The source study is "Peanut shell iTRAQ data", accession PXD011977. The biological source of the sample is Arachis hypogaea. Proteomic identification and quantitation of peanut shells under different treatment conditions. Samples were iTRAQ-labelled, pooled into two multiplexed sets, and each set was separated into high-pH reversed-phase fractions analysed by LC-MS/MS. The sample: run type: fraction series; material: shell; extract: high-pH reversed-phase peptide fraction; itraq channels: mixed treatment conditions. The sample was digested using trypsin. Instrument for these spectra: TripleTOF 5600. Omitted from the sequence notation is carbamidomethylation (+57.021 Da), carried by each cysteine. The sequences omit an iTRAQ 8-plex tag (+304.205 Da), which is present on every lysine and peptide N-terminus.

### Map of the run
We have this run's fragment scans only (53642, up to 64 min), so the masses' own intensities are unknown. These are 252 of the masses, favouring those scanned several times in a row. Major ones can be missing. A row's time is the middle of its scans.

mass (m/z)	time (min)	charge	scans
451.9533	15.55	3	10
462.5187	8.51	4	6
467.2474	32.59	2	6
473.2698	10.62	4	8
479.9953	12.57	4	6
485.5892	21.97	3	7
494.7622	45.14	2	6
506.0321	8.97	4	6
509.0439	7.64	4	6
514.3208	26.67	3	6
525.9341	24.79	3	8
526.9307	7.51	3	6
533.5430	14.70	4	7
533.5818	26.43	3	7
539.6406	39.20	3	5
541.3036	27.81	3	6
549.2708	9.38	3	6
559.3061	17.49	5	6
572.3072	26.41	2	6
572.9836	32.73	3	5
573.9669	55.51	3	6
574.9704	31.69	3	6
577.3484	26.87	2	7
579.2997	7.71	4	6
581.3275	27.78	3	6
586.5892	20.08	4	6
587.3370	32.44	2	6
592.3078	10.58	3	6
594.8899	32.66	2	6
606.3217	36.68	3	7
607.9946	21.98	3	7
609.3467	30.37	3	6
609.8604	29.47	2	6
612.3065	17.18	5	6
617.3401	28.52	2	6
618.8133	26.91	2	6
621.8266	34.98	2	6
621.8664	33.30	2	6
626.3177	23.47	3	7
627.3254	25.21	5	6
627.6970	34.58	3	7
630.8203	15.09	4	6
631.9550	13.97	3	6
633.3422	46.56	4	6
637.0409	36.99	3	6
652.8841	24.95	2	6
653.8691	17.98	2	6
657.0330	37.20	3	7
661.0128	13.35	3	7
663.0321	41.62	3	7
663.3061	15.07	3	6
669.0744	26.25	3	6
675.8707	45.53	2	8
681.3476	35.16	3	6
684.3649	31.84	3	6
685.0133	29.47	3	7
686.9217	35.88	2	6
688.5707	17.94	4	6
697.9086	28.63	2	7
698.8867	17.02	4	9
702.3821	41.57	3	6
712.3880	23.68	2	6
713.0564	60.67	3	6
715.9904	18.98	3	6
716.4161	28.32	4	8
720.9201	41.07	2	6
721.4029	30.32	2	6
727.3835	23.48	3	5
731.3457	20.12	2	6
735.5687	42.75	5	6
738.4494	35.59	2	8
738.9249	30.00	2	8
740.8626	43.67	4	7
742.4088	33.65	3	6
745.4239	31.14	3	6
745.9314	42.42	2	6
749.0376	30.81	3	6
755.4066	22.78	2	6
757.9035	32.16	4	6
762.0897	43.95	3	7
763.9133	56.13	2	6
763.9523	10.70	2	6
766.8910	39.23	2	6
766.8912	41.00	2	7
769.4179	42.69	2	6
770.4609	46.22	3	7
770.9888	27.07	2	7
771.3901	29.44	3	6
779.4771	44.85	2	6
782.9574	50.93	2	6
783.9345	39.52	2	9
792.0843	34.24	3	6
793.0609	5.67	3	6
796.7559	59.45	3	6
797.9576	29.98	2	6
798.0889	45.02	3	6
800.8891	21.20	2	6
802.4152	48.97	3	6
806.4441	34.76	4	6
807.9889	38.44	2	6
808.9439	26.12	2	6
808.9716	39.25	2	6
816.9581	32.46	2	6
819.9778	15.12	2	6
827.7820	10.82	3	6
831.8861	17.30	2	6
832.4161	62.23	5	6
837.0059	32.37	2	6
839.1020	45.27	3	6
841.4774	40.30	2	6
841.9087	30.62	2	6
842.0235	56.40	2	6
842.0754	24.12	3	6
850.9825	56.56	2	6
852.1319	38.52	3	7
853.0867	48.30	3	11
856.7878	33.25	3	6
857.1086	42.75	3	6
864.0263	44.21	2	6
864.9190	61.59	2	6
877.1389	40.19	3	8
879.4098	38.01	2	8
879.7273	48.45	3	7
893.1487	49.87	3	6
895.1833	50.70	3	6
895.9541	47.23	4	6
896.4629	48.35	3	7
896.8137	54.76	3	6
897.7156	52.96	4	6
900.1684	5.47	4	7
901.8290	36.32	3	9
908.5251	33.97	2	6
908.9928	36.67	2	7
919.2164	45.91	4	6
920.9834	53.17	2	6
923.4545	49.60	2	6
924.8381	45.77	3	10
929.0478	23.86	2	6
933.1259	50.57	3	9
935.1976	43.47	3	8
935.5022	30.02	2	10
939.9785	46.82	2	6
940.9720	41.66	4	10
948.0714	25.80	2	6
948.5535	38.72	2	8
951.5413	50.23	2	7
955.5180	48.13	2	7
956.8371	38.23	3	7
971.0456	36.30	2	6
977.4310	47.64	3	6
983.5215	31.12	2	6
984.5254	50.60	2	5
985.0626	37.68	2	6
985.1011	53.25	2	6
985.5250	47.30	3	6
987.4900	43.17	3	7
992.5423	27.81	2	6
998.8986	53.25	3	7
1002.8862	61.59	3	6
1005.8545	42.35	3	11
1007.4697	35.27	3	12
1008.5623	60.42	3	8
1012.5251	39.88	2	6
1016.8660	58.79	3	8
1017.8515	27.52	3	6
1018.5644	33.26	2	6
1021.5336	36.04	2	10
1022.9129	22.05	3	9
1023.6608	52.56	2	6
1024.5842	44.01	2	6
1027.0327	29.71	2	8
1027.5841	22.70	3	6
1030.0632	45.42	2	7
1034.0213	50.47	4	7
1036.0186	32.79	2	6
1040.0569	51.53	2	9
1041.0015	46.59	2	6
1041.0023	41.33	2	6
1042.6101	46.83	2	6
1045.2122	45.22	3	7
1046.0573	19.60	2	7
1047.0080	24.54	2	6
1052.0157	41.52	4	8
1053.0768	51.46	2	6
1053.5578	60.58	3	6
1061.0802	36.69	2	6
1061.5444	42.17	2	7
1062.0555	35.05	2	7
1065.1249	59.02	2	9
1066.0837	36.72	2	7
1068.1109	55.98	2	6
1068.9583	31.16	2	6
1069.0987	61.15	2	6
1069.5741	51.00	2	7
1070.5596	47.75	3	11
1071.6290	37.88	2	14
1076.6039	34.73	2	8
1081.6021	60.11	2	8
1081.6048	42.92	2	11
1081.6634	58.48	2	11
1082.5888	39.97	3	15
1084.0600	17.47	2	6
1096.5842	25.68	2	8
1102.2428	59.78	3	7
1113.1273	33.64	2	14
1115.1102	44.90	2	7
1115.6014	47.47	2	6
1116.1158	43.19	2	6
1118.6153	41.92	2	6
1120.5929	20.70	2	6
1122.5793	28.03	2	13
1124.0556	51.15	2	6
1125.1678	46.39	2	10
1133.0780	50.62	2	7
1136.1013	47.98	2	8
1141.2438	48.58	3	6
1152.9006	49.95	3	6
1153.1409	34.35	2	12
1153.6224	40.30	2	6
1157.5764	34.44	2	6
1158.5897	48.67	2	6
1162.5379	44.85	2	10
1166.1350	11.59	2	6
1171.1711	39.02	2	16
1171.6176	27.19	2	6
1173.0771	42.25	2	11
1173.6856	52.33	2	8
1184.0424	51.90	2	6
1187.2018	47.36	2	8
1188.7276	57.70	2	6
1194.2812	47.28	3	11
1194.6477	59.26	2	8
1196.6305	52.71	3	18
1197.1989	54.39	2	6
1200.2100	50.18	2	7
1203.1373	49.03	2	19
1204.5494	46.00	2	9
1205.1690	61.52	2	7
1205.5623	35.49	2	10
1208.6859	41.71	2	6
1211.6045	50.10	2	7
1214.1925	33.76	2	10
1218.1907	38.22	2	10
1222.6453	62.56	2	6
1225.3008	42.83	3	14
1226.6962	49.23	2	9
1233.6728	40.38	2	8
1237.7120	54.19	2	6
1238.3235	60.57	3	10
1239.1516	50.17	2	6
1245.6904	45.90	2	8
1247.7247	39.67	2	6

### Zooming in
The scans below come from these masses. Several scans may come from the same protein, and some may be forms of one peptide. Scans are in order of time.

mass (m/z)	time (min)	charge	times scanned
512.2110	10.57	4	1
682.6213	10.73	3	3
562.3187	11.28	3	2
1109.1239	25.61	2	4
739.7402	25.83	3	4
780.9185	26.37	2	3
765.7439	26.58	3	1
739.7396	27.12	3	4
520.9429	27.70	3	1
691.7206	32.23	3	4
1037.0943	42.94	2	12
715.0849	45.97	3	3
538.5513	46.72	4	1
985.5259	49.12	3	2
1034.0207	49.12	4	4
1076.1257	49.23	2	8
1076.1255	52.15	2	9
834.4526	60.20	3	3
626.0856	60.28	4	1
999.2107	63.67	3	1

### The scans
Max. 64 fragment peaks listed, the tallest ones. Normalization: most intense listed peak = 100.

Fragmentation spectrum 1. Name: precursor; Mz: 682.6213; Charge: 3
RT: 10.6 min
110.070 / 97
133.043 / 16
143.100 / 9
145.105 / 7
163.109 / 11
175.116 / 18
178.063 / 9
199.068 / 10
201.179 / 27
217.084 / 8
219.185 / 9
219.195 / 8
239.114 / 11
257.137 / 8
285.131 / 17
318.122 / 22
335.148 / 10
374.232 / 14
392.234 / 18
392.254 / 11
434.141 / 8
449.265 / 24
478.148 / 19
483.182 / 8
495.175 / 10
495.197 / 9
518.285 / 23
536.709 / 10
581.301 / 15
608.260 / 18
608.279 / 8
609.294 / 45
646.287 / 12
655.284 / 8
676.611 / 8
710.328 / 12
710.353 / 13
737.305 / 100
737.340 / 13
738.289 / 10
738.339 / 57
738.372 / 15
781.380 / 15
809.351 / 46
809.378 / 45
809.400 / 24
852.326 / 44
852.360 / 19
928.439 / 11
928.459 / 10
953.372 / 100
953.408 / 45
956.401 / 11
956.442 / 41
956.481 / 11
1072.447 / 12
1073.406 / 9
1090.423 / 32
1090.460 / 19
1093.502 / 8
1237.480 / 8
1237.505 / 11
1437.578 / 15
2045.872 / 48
Best match: SGCEAFHTDELCCR - firm
From: a variant or close relative of Osmotin-like protein (Ahy_A03g016759, A0A445E480)
Peaks accounted for:
953.372	y(7)
737.305	y(5)
110.070	imm(H)
738.339	b(4)
2045.872	precursor
609.294	b(3)
809.378	b(5)
852.326	y(6)
956.442	b(6)
1090.423	y(8)
449.265	b(2)
318.122	y(2)-NH3
478.148	y(3)-NH3
175.116	y(1)
608.260	y(4)
285.131	int(FH)
133.043	imm(C(cam))
1437.578	y(11)
781.380	a(5)
581.301	a(3)
1072.447	y(8)-H2O
646.287	b(9)-H2O^2
239.114	int(HT)
1237.505	y(9)
495.175	y(3)
536.709	y(8)-H2O^2
335.148	y(2)
1073.406	y(8)-NH3
257.137	int(FH-CO)
1093.502	b(7)
655.284	b(9)^2
483.182	int(HTDE)

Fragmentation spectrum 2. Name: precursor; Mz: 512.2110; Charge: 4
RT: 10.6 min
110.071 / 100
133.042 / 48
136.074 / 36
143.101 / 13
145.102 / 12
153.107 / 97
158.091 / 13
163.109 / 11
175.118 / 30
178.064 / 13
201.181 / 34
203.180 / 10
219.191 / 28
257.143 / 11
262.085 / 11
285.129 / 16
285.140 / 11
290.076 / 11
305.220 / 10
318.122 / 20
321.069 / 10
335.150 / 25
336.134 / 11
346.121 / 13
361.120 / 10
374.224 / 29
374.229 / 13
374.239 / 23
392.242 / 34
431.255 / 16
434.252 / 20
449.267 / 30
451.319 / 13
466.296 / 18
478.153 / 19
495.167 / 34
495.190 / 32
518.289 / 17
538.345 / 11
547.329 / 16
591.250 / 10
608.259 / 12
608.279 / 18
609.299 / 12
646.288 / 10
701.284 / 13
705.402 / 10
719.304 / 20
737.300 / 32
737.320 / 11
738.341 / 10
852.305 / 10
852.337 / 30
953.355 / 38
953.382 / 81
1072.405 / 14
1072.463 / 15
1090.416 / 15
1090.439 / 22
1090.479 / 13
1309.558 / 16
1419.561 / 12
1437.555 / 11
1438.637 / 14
Same neutral mass as scan 1, in a different charge state and at about the same time. Shared peaks include that scan's b(4), y(1), y(2), y(4), y(5), y(6), y(7) and y(8).
Best match: SGCEAFHTDELCCR - firm
From: a variant or close relative of Osmotin-like protein (Ahy_A03g016759, A0A445E480)
Peaks accounted for:
110.071	imm(H)
953.382	y(7)
133.042	imm(C(cam))
392.242	b(1)
495.190	y(3)
737.300	y(5)
175.118	y(1)
852.337	y(6)
449.267	b(2)
335.150	y(2)
1090.439	y(8)
318.122	y(2)-NH3
719.304	y(11)^2
478.153	y(3)-NH3
431.255	b(2)-H2O
1309.558	b(9)
1438.637	b(10)
158.091	y(1)-NH3
608.259	y(4)
609.299	b(3)
1419.561	y(11)-H2O
646.288	b(9)-H2O^2
738.341	b(4)
321.069	int(CC)
361.120	int(CEA)

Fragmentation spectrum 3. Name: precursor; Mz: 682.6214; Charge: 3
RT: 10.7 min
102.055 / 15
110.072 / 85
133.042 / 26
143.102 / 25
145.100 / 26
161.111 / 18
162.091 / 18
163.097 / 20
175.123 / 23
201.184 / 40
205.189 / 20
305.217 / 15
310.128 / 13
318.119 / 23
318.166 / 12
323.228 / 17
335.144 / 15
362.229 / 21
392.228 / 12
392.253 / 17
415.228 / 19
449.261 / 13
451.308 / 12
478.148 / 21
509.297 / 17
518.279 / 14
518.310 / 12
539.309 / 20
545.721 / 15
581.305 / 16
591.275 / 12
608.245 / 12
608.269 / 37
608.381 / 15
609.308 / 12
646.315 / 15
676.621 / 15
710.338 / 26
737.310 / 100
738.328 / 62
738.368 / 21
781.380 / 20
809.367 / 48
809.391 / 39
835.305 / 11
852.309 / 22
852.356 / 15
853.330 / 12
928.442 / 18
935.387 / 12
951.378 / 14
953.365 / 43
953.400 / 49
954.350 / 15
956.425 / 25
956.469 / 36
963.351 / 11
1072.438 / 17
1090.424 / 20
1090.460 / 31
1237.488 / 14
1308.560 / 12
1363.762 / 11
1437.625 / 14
Same precursor as scan 1 and at about the same time. Shared peaks include scan 1's b(6), y(2), y(4), y(5), y(6), y(7), y(8) and y(9).
Best match: SGCEAFHTDELCCR - good
From: a variant or close relative of Osmotin-like protein (Ahy_A03g016759, A0A445E480)
Peaks accounted for:
737.310	y(5)
110.072	imm(H)
738.328	b(4)
809.367	b(5)
953.365	y(7)
608.269	y(4)
133.042	imm(C(cam))
710.338	a(4)
956.425	b(6)
318.119	y(2)-NH3
852.309	y(6)
478.148	y(3)-NH3
1090.424	y(8)
928.442	a(6)
1072.438	y(8)-H2O
581.305	a(3)
102.055	imm(E)
545.721	y(8)^2
676.621	precursor-H2O^3
335.144	y(2)
1237.488	y(9)
449.261	b(2)
935.387	y(7)-H2O
609.308	b(3)
1308.560	y(10)
591.275	b(3)-H2O
835.305	y(6)-NH3

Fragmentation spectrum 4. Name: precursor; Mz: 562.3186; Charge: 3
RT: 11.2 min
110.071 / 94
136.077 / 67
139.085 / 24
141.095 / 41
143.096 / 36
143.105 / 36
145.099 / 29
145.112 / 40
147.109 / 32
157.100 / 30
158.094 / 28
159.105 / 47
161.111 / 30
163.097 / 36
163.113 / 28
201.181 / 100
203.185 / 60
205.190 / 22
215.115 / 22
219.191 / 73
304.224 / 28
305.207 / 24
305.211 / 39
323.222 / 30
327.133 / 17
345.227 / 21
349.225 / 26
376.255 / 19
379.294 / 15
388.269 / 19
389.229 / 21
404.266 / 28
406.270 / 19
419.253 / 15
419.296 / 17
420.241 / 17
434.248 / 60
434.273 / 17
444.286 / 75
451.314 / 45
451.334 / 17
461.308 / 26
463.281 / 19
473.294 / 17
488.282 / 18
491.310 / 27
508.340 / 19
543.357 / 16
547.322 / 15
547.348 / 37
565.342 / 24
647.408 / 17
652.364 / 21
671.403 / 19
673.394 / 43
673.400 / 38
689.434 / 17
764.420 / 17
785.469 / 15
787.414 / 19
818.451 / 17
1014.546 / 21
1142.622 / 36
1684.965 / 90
Best match: RPDNLNQVVIGR - good
From: Uncharacterized protein (Ahy_A09g042671, A0A445BGH1)
Peaks accounted for:
1684.965	precursor
444.286	y(4)
673.394	b(3)
305.211	whole tag
1142.622	b(7)
158.094	y(1)-NH3
461.308	b(1)
215.115	y(2)-NH3
345.227	y(3)
1014.546	b(6)
543.357	y(5)
785.469	y(7)

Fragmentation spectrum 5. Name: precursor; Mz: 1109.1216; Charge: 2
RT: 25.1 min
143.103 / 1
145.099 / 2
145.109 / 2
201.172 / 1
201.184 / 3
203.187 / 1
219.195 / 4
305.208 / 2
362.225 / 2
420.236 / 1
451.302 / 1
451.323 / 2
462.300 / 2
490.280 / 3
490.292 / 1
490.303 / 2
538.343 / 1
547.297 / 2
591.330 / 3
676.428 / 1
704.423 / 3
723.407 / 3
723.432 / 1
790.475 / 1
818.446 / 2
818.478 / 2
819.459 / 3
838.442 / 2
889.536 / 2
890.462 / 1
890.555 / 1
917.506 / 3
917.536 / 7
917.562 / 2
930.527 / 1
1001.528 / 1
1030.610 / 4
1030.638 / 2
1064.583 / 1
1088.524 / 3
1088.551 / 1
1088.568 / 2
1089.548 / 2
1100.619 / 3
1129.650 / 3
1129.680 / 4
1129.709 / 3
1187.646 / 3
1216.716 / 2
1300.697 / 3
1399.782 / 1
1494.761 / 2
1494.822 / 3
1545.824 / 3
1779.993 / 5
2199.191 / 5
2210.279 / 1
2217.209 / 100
Best match: GQTLNVLVSYDANSK - firm
From: Alpha-methyl-mannoside-specific lectin (Q70DJ5)
Peaks accounted for:
917.536	b(6)
1030.610	b(7)
1129.680	b(8)
1300.697	y(9)
1494.822	b(11)
1100.619	precursor-NH3^2
591.330	b(3)
704.423	b(4)
818.478	b(5)
889.536	a(6)
451.323	y(1)
838.442	y(5)
462.300	a(2)
1216.716	b(9)
538.343	y(2)
1399.782	y(10)
1088.551	y(7)
490.292	b(2)
676.428	a(4)
723.432	y(4)
1001.528	y(6)
790.475	a(5)

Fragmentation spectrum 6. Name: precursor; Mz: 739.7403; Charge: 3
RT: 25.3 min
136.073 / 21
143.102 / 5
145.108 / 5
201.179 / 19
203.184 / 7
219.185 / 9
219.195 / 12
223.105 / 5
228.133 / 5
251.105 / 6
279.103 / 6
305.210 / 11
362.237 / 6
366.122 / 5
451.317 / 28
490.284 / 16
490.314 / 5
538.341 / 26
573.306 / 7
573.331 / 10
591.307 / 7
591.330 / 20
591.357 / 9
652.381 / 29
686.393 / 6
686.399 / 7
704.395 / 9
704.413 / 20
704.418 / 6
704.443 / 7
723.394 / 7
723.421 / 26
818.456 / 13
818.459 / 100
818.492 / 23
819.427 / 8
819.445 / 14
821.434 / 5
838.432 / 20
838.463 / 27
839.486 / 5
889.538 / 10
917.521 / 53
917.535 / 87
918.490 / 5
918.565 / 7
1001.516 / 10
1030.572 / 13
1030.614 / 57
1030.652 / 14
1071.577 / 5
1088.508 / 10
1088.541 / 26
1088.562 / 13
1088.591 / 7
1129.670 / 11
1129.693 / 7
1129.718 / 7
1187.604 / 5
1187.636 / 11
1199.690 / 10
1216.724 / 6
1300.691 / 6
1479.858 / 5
The same neutral mass as scan 5, in a different charge state and at about the same time. The peaks in common include that scan's b(8), b(9), y(1), y(2), y(4), y(6), y(7) and y(9).
Best match: GQTLNVLVSYDANSK - firm
From: Alpha-methyl-mannoside-specific lectin (Q70DJ5)
Peaks accounted for:
818.459	b(5)
917.535	b(6)
1030.614	b(7)
652.381	y(3)
451.317	y(1)
838.463	y(5)
538.341	y(2)
723.421	y(4)
136.073	imm(Y)
591.330	b(3)
490.284	b(2)
1088.562	y(7)
1187.636	y(8)
305.210	whole tag
889.538	a(6)
573.331	b(3)-H2O
1199.690	b(9)-NH3
1001.516	y(6)
1129.693	b(8)
1216.724	b(9)
1300.691	y(9)
362.237	b(1)
704.418	b(4)
821.434	y(5)-NH3
228.133	int(LN)

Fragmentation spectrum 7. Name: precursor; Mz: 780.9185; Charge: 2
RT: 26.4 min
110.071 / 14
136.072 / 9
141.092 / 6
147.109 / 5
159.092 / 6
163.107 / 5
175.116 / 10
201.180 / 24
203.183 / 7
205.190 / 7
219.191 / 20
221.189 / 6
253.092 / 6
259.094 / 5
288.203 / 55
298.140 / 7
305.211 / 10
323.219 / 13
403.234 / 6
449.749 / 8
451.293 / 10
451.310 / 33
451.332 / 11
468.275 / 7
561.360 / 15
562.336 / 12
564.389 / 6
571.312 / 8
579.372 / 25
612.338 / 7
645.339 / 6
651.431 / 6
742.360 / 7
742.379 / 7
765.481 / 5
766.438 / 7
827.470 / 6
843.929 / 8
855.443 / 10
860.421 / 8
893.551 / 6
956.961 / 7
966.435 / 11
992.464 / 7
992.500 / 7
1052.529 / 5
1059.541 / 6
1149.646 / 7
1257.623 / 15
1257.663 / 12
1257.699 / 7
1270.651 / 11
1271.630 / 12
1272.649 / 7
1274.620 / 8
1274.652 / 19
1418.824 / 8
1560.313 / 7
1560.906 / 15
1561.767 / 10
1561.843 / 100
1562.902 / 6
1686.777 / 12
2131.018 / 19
Best match: YQVSYNVDLR - good
From: Alpha-methyl-mannoside-specific lectin (Q70DJ5)
Peaks accounted for:
288.203	y(2)
175.116	y(1)
305.211	whole tag
468.275	b(1)
1059.541	b(6)
403.234	y(3)

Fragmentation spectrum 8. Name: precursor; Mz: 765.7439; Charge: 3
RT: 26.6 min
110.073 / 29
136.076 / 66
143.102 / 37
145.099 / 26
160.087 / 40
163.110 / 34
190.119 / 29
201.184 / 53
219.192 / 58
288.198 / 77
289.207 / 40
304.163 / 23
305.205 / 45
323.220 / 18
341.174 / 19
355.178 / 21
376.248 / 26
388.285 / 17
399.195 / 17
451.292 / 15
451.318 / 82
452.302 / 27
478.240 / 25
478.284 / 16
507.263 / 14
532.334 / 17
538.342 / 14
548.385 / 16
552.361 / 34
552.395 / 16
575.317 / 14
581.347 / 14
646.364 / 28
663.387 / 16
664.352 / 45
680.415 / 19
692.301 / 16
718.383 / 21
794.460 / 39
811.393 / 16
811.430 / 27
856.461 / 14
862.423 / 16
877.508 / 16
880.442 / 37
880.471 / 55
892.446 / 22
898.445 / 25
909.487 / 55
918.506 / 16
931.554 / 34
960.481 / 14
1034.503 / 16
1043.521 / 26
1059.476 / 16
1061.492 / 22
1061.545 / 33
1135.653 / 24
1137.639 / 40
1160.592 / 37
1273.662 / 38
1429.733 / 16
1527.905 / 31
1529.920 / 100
Best match: GGSSAFSYVLIDNQTK - firm
From: Carbohydrate kinase PfkB domain-containing protein (Ahy_A06g027821, A0A445CPX0)
Peaks accounted for:
451.318	y(1)
136.076	imm(Y)
909.487	y(5)
664.352	b(5)
794.460	y(4)
1273.662	b(10)
880.442	b(7)-H2O
552.361	y(2)
898.445	b(7)
1135.653	y(7)
680.415	y(3)
663.387	y(3)-NH3
478.284	a(3)

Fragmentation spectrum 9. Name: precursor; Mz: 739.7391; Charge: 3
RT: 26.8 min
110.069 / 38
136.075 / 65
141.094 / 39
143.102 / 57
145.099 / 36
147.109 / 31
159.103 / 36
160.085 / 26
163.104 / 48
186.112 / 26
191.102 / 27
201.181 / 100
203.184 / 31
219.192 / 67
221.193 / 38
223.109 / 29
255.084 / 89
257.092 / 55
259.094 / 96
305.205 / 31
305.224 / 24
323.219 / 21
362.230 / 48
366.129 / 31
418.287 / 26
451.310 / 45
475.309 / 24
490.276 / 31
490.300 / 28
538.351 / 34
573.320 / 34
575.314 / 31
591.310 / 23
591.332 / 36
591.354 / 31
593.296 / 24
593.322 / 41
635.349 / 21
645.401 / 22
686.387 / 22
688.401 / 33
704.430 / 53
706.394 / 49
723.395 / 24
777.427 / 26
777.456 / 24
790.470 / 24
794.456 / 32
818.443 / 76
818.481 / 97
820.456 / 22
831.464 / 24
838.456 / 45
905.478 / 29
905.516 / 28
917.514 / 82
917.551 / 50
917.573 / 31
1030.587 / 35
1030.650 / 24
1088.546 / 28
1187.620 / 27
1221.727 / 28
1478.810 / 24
The same precursor as scan 6, but 2 min later. Shared peaks include scan 6's b(3), b(4), b(6), y(1), y(2), y(5), y(7) and y(8).
Best match: GQTLNVLVSYDANSK - firm
From: Alpha-methyl-mannoside-specific lectin (Q70DJ5)
Peaks accounted for:
818.481	b(5)
136.075	imm(Y)
704.430	b(4)
917.551	b(6)
706.394	y(4)-NH3
362.230	b(1)
451.310	y(1)
838.456	y(5)
591.332	b(3)
538.351	y(2)
573.320	b(3)-H2O
366.129	int(SYD)
490.300	b(2)
1088.546	y(7)
1187.620	y(8)
790.470	a(5)
820.456	y(5)-H2O

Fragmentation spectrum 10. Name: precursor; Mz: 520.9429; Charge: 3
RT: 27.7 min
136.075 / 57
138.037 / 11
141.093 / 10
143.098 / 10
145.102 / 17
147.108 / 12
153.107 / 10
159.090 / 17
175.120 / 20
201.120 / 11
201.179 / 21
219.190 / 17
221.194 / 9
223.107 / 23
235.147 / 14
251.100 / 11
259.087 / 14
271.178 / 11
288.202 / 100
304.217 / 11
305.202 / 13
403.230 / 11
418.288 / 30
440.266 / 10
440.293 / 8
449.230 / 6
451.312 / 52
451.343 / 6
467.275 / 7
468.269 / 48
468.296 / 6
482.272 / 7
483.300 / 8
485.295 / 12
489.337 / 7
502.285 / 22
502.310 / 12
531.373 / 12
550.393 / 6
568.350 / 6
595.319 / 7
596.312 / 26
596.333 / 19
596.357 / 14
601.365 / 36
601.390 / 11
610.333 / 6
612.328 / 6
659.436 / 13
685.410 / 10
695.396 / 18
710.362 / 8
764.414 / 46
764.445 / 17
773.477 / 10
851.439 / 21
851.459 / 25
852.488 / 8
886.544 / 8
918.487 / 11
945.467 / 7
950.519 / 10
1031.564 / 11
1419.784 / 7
The same neutral mass as scan 7, in a different charge state. Recurring here: that scan's b(1), y(1), y(2) and y(3).
Best match: YQVSYNVDLR - firm
From: Alpha-methyl-mannoside-specific lectin (Q70DJ5)
Peaks accounted for:
288.202	y(2)
136.075	imm(Y)
468.269	b(1)
764.414	b(4)-H2O
175.120	y(1)
596.333	b(2)
695.396	b(3)
403.230	y(3)
271.178	y(2)-NH3
568.350	a(2)

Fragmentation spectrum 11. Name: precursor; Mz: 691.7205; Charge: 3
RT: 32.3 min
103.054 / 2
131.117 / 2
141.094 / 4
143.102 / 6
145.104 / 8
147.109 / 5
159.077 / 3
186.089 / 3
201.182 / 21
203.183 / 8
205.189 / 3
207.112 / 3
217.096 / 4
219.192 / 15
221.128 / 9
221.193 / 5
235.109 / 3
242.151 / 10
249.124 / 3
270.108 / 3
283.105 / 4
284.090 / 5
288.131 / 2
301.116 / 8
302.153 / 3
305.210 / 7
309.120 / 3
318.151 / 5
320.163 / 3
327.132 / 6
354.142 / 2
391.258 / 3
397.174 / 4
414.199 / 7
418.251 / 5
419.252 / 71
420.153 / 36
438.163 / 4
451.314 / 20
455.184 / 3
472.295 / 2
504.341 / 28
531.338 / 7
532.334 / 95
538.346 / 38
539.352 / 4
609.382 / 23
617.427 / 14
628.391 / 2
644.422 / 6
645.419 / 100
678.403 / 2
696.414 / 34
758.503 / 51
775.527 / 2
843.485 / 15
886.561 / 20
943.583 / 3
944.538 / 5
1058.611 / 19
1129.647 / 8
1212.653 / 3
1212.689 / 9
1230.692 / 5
Best match: NLILQGDATFSASK - firm
From: Alpha-methyl-mannoside-specific lectin (Q70DJ5)
Peaks accounted for:
645.419	b(3)
532.334	b(2)
419.252	b(1)
758.503	b(4)
538.346	y(2)
696.414	y(4)
504.341	a(2)
609.382	y(3)
886.561	b(5)
451.314	y(1)
1058.611	b(7)
843.485	y(5)
617.427	a(3)
242.151	int(LQ)
1212.689	b(9)-H2O
221.128	int(TF-CO)
1129.647	b(8)
414.199	int(LQGD)
305.210	whole tag
944.538	y(6)
1230.692	b(9)
539.352	y(2) isotope
943.583	b(6)
159.077	int(SA)
391.258	a(1)
249.124	int(TF)
628.391	b(3)-NH3
678.403	y(4)-H2O

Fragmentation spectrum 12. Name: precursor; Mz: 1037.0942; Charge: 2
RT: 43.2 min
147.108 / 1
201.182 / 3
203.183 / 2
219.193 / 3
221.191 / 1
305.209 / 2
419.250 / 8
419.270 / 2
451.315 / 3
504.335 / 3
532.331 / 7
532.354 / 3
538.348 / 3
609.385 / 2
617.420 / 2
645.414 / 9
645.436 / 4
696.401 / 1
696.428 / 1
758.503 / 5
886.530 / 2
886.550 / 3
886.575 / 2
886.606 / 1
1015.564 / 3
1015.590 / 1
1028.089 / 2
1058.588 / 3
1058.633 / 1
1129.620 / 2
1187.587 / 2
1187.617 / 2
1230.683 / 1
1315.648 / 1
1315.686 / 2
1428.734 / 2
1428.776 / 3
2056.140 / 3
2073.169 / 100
The same neutral mass as scan 11, at another charge, but 11 min later. The peaks in common include scan 11's b(4), b(5), b(7), b(9), y(1), y(2), y(3) and y(4).
Best match: NLILQGDATFSASK - firm
From: Alpha-methyl-mannoside-specific lectin (Q70DJ5)
Peaks accounted for:
2073.169	precursor
645.414	b(3)
419.250	b(1)
532.331	b(2)
758.503	b(4)
451.315	y(1)
1428.776	y(11)
538.348	y(2)
1015.564	y(7)
504.335	a(2)
617.420	a(3)
1028.089	precursor-H2O^2
1187.617	y(9)
305.209	whole tag
609.385	y(3)
886.575	b(5)
1315.686	y(10)
696.428	y(4)
1058.633	b(7)
1230.683	b(9)

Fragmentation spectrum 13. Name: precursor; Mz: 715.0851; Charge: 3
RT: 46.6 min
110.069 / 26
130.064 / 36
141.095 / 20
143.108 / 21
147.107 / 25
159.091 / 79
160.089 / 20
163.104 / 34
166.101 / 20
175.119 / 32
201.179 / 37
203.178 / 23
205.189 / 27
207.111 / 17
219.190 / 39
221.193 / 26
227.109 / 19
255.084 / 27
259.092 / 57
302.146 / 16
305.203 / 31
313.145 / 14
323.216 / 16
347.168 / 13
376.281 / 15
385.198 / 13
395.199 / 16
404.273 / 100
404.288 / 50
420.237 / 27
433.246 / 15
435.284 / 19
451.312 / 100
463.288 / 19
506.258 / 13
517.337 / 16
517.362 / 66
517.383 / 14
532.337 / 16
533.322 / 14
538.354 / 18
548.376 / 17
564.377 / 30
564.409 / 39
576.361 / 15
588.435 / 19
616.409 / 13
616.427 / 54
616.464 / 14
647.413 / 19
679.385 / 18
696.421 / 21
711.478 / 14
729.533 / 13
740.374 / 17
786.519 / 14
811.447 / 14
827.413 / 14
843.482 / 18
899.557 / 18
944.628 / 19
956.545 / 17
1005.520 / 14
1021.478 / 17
Best match: VIVLGTGWGGTSFLK - firm
From: NADH:ubiquinone reductase (non-electrogenic) (Ahy_B08g093586, A0A444Y6G6)
Peaks accounted for:
451.312	y(1)
159.091	imm(W)
517.362	b(2)
616.427	b(3)
404.288	b(1)
564.409	y(2)
588.435	a(3)
944.628	b(7)
899.557	y(5)
679.385	y(10)^2
376.281	a(1)
711.478	y(3)
729.533	b(4)

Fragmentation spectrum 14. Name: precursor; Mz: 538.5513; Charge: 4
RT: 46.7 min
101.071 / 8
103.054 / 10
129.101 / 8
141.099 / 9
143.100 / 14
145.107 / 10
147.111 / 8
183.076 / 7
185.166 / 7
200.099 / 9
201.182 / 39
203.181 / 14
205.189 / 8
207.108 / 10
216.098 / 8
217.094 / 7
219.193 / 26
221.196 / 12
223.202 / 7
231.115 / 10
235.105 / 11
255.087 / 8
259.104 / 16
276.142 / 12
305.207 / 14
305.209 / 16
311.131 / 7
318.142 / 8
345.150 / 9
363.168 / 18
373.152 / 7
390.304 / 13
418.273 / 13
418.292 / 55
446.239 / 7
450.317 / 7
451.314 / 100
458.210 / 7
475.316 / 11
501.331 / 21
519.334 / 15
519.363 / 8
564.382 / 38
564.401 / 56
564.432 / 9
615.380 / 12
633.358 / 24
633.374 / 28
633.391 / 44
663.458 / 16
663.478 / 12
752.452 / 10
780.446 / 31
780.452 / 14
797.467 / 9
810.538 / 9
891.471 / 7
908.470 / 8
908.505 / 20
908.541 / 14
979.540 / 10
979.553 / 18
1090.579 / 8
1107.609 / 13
Best match: LTNFQAQFSFVIK - firm
From: a variant or close relative of Alpha-methyl-mannoside-specific lectin (Q70DJ5)
Peaks accounted for:
451.314	y(1)
564.401	y(2)
418.292	b(1)
633.391	b(3)
501.331	b(2)-H2O
908.505	b(5)
363.168	int(TNF)
979.553	b(6)
519.334	b(2)
780.452	b(4)
1107.609	b(7)
390.304	a(1)
663.478	y(3)
615.380	b(3)-H2O
810.538	y(4)
216.098	int(TN)
1090.579	b(7)-NH3
101.071	imm(Q)
891.471	b(5)-NH3

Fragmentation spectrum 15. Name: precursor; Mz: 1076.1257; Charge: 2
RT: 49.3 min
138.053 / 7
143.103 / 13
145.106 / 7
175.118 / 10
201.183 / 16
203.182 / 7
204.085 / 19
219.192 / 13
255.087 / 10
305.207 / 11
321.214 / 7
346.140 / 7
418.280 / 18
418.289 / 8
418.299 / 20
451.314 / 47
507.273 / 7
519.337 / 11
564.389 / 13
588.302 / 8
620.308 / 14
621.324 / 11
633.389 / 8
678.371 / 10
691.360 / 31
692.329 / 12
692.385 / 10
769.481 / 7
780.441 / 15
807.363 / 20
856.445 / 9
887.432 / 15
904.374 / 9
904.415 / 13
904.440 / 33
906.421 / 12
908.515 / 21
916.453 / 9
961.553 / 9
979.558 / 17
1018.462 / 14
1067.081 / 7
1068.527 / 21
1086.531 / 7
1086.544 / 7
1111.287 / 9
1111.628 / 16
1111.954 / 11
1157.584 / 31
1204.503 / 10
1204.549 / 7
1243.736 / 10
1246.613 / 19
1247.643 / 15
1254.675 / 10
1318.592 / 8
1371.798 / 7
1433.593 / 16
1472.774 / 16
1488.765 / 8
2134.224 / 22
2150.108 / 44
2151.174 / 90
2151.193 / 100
The same neutral mass as scan 14, at another charge, but 3 min later. Shared peaks include that scan's b(1), b(2), b(3), b(4), b(5), b(6) and y(1).
Best match: LTNFQAQFSFVIK - firm
From: a variant or close relative of Alpha-methyl-mannoside-specific lectin (Q70DJ5)
Peaks accounted for:
451.314	y(1)
908.515	b(5)
418.299	b(1)
979.558	b(6)
780.441	b(4)
519.337	b(2)
1243.736	y(8)
1254.675	b(8)
961.553	b(6)-H2O
633.389	b(3)
1488.765	b(10)
1371.798	y(9)

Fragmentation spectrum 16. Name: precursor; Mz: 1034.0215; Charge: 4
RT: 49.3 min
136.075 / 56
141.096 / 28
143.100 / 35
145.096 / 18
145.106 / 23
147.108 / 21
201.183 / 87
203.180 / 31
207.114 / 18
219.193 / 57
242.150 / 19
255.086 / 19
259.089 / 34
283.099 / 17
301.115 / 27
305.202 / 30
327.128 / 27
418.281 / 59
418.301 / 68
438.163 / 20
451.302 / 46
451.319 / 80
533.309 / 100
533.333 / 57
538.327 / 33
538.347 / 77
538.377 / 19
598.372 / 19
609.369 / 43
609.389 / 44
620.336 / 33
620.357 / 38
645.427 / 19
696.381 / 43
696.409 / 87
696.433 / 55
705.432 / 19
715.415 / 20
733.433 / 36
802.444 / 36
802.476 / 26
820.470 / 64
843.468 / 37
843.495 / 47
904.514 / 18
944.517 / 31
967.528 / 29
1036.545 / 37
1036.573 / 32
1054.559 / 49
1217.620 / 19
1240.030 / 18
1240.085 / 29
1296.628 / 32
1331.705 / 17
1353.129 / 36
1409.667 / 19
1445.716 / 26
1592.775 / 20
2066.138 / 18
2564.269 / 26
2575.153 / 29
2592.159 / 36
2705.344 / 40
Against scan 12, this peptide measures about 2059.88 Da heavier. Recurring here: scan 12's y(1), y(2) and y(3). Moved by the same mass: scan 12's b(3) to 2705.344 (b(20) here).
Best match: LDSLSFSYNNFEQDDERNLILQGDATFSASK - firm
From: a variant or close relative of Alpha-methyl-mannoside-specific lectin (Q70DJ5)
Peaks accounted for:
696.409	y(4)
451.319	y(1)
538.347	y(2)
418.301	b(1)
820.470	b(5)
533.333	b(2)
136.075	imm(Y)
1054.559	b(7)
843.495	y(5)
609.389	y(3)
2705.344	b(20)
620.357	b(3)
733.433	b(4)
1353.129	b(20)^2
1036.573	b(7)-H2O
1296.628	b(19)^2
944.517	y(6)
305.202	y(3)^2
2575.153	b(19)-NH3
967.528	b(6)
1240.085	b(18)^2
301.115	int(QGD)
1445.716	b(10)
802.476	b(5)-H2O
1592.775	b(11)
715.415	b(4)-H2O
242.150	int(LQ)
1409.667	b(21)^2
1217.620	b(8)
1331.705	b(9)

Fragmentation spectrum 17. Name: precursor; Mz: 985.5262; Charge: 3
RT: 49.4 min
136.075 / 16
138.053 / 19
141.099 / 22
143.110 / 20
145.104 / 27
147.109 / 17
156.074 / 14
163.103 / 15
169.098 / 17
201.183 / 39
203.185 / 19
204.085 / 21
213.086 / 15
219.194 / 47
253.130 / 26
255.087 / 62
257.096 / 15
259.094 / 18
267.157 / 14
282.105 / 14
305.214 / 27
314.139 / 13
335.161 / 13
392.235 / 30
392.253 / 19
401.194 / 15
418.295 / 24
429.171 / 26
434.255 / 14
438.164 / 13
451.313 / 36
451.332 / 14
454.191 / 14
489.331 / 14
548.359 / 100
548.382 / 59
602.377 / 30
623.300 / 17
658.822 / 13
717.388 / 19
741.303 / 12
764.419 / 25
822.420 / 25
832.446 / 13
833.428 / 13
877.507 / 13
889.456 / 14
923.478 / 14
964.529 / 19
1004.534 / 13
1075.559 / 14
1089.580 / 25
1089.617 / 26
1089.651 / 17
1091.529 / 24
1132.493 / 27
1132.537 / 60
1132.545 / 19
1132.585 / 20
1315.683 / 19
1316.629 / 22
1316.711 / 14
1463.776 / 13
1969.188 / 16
Best match: SPIDN[Deamidated]GADGIAFFIAAPDSEIPK - fair
From: Alpha-methyl-mannoside-specific lectin (Q70DJ5), if the peptide is right
Peaks accounted for:
548.382	y(2)
451.313	y(1)
602.377	b(3)
305.214	whole tag
1089.617	y(7)
1132.545	b(9)
889.456	b(6)
832.446	b(5)

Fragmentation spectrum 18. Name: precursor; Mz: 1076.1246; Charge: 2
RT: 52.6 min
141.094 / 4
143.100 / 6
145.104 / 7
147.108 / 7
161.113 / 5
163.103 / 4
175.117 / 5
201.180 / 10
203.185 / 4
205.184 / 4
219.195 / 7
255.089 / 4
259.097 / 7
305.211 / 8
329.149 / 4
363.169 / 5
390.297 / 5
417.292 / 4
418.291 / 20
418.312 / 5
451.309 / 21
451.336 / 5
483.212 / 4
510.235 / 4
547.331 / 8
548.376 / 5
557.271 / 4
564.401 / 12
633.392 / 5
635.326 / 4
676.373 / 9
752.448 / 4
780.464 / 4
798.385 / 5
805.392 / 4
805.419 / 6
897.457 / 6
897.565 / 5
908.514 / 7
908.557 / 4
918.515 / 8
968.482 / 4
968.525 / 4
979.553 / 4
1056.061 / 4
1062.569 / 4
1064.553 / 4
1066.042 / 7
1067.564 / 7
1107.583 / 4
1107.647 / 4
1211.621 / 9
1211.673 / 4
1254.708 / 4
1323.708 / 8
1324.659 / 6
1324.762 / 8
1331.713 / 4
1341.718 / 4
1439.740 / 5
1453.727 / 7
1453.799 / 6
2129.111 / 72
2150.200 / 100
The same precursor as scan 15, but 3 min later. Recurring here: scan 15's b(1), b(3), b(5) and b(6).
Best match: LTNFQAQFSFVIK - good
From: a variant or close relative of Alpha-methyl-mannoside-specific lectin (Q70DJ5)
Peaks accounted for:
418.291	b(1)
564.401	y(2)
1323.708	b(9)-H2O
305.211	whole tag
908.514	b(5)
1324.659	b(9)-NH3
390.297	a(1)
897.565	y(5)
633.392	b(3)
780.464	b(4)
1341.718	b(9)
979.553	b(6)

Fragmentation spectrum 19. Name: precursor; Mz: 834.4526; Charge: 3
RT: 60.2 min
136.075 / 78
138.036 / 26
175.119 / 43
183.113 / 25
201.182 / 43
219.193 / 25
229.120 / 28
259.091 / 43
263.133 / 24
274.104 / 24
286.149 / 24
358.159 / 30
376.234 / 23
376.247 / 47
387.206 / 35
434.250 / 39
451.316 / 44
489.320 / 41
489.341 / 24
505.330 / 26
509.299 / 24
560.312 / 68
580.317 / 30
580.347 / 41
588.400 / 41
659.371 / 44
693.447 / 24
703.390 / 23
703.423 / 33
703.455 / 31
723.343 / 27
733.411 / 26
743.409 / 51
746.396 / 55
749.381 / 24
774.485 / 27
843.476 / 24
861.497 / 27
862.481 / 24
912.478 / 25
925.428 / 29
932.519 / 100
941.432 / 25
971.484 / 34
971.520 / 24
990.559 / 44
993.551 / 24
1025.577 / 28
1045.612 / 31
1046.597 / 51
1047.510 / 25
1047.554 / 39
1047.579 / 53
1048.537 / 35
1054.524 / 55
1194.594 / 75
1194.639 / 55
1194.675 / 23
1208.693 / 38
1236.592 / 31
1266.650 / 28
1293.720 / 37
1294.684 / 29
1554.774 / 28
Best match: AIVDASEGFVYLVSSVGVTGAR - firm
From: Uncharacterized protein (Ahy_B06g079924, A0A444YGL9)
Peaks accounted for:
932.519	y(10)
136.075	imm(Y)
560.312	y(6)
1194.639	b(9)
376.247	b(1)
659.371	y(7)
990.559	b(7)
175.119	y(1)
588.400	b(3)
1047.554	b(8)
1293.720	b(10)
387.206	y(4)-NH3
703.423	b(4)
1045.612	y(11)
861.497	b(6)
274.104	int(DAS)
286.149	y(3)-NH3
489.341	b(2)
843.476	b(6)-H2O

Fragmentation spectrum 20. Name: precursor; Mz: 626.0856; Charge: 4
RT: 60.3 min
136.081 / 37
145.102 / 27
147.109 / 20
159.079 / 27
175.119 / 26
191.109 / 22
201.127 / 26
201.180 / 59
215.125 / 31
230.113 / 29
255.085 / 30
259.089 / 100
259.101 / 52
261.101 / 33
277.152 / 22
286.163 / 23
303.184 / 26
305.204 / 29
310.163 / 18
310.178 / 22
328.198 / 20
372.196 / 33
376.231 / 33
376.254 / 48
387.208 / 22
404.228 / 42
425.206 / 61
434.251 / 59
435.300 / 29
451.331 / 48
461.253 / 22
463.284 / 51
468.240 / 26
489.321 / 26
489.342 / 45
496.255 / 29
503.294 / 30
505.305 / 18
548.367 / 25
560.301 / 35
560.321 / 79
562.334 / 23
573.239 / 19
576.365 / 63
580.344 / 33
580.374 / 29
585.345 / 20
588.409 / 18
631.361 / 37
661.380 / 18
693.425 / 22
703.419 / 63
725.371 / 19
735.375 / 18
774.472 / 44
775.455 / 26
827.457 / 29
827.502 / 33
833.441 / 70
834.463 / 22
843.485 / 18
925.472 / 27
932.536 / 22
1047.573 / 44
Same neutral mass as scan 19, at another charge and at about the same time. Shared peaks include that scan's b(1), b(2), b(3), b(4), b(8), y(1), y(6) and y(10).
Best match: AIVDASEGFVYLVSSVGVTGAR - firm
From: Uncharacterized protein (Ahy_B06g079924, A0A444YGL9)
Peaks accounted for:
560.321	y(6)
833.441	y(9)
703.419	b(4)
376.254	b(1)
489.342	b(2)
1047.573	b(8)
774.472	b(5)
404.228	y(4)
503.294	y(5)
230.113	int(TGA)
175.119	y(1)
303.184	y(3)
834.463	precursor^3
387.208	y(4)-NH3
932.536	y(10)
588.409	b(3)
843.485	b(6)-H2O

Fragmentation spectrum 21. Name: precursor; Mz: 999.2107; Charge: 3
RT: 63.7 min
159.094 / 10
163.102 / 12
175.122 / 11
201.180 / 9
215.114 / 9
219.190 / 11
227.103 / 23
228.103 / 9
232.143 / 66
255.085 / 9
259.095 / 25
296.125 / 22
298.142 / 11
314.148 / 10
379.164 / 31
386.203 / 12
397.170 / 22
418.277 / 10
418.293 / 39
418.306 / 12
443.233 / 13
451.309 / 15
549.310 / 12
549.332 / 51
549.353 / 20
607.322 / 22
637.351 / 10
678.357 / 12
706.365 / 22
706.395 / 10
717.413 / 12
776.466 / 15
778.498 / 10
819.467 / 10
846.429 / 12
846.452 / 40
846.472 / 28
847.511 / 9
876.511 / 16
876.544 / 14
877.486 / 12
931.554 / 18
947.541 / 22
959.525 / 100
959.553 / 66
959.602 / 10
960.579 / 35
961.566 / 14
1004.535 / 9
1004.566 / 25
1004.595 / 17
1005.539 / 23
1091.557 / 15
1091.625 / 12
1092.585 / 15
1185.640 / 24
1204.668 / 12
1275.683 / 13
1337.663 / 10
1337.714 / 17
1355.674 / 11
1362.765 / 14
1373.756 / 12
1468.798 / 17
Best match: LMPAELPESTLFSALSGAGIVFLDGR - firm
From: Carbohydrate kinase PfkB domain-containing protein (Ahy_A06g027821, A0A445CPX0)
Peaks accounted for:
959.553	b(6)
232.143	y(2)
549.332	b(2)
418.293	b(1)
846.472	b(5)
1004.566	y(10)
1185.640	b(8)
607.322	y(5)
947.541	y(9)
931.554	a(6)
1468.798	b(11)-H2O
876.511	y(8)
443.233	y(4)-NH3
1275.683	y(13)
717.413	b(4)
1204.668	y(12)
175.122	y(1)
298.142	int(PAE)
706.395	y(6)
819.467	y(7)
215.114	y(2)-NH3

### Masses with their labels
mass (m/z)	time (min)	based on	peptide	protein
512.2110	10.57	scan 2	SGCEAFHTDELCCR	a variant or close relative of Osmotin-like protein (A0A445E480)
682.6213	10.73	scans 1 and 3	SGCEAFHTDELCCR	a variant or close relative of Osmotin-like protein (A0A445E480)
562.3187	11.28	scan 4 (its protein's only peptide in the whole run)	RPDNLNQVVIGR	Uncharacterized protein (A0A445BGH1) (rests on one peptide)
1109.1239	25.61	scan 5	GQTLNVLVSYDANSK	Alpha-methyl-mannoside-specific lectin (Q70DJ5)
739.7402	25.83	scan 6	GQTLNVLVSYDANSK	Alpha-methyl-mannoside-specific lectin (Q70DJ5)
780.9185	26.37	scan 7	YQVSYNVDLR	Alpha-methyl-mannoside-specific lectin (Q70DJ5)
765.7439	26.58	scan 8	GGSSAFSYVLIDNQTK	Carbohydrate kinase PfkB domain-containing protein (A0A445CPX0)
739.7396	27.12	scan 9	GQTLNVLVSYDANSK	Alpha-methyl-mannoside-specific lectin (Q70DJ5)
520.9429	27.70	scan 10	YQVSYNVDLR	Alpha-methyl-mannoside-specific lectin (Q70DJ5)
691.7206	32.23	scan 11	NLILQGDATFSASK	Alpha-methyl-mannoside-specific lectin (Q70DJ5)
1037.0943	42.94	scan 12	NLILQGDATFSASK	Alpha-methyl-mannoside-specific lectin (Q70DJ5)
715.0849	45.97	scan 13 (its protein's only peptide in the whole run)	VIVLGTGWGGTSFLK	NADH:ubiquinone reductase (non-electrogenic) (A0A444Y6G6) (rests on one peptide)
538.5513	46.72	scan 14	LTNFQAQFSFVIK	a variant or close relative of Alpha-methyl-mannoside-specific lectin (Q70DJ5)
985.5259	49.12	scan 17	SPIDN[Deamidated]GADGIAFFIAAPDSEIPK (uncertain)	Alpha-methyl-mannoside-specific lectin (Q70DJ5), if the peptide is right
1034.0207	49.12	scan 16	LDSLSFSYNNFEQDDERNLILQGDATFSASK	a variant or close relative of Alpha-methyl-mannoside-specific lectin (Q70DJ5)
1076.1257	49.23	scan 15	LTNFQAQFSFVIK	a variant or close relative of Alpha-methyl-mannoside-specific lectin (Q70DJ5)
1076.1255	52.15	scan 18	LTNFQAQFSFVIK	a variant or close relative of Alpha-methyl-mannoside-specific lectin (Q70DJ5)
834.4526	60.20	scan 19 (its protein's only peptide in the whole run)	AIVDASEGFVYLVSSVGVTGAR	Uncharacterized protein (A0A444YGL9) (rests on one peptide)
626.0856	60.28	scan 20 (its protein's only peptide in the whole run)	AIVDASEGFVYLVSSVGVTGAR	Uncharacterized protein (A0A444YGL9) (rests on one peptide)
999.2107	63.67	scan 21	LMPAELPESTLFSALSGAGIVFLDGR	Carbohydrate kinase PfkB domain-containing protein (A0A445CPX0)

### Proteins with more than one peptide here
- Scans 5, 6, 7, 9, 10, 11, 12, 14, 15, 16 and 18: 5 peptides of Alpha-methyl-mannoside-specific lectin (Q70DJ5) or of its close relatives. Scan 17 may belong here too.
- Scans 8 and 21: 2 peptides of Carbohydrate kinase PfkB domain-containing protein (Ahy_A06g027821, A0A445CPX0). These scans cover residues 164-189 and 555-570 of its 822 residues.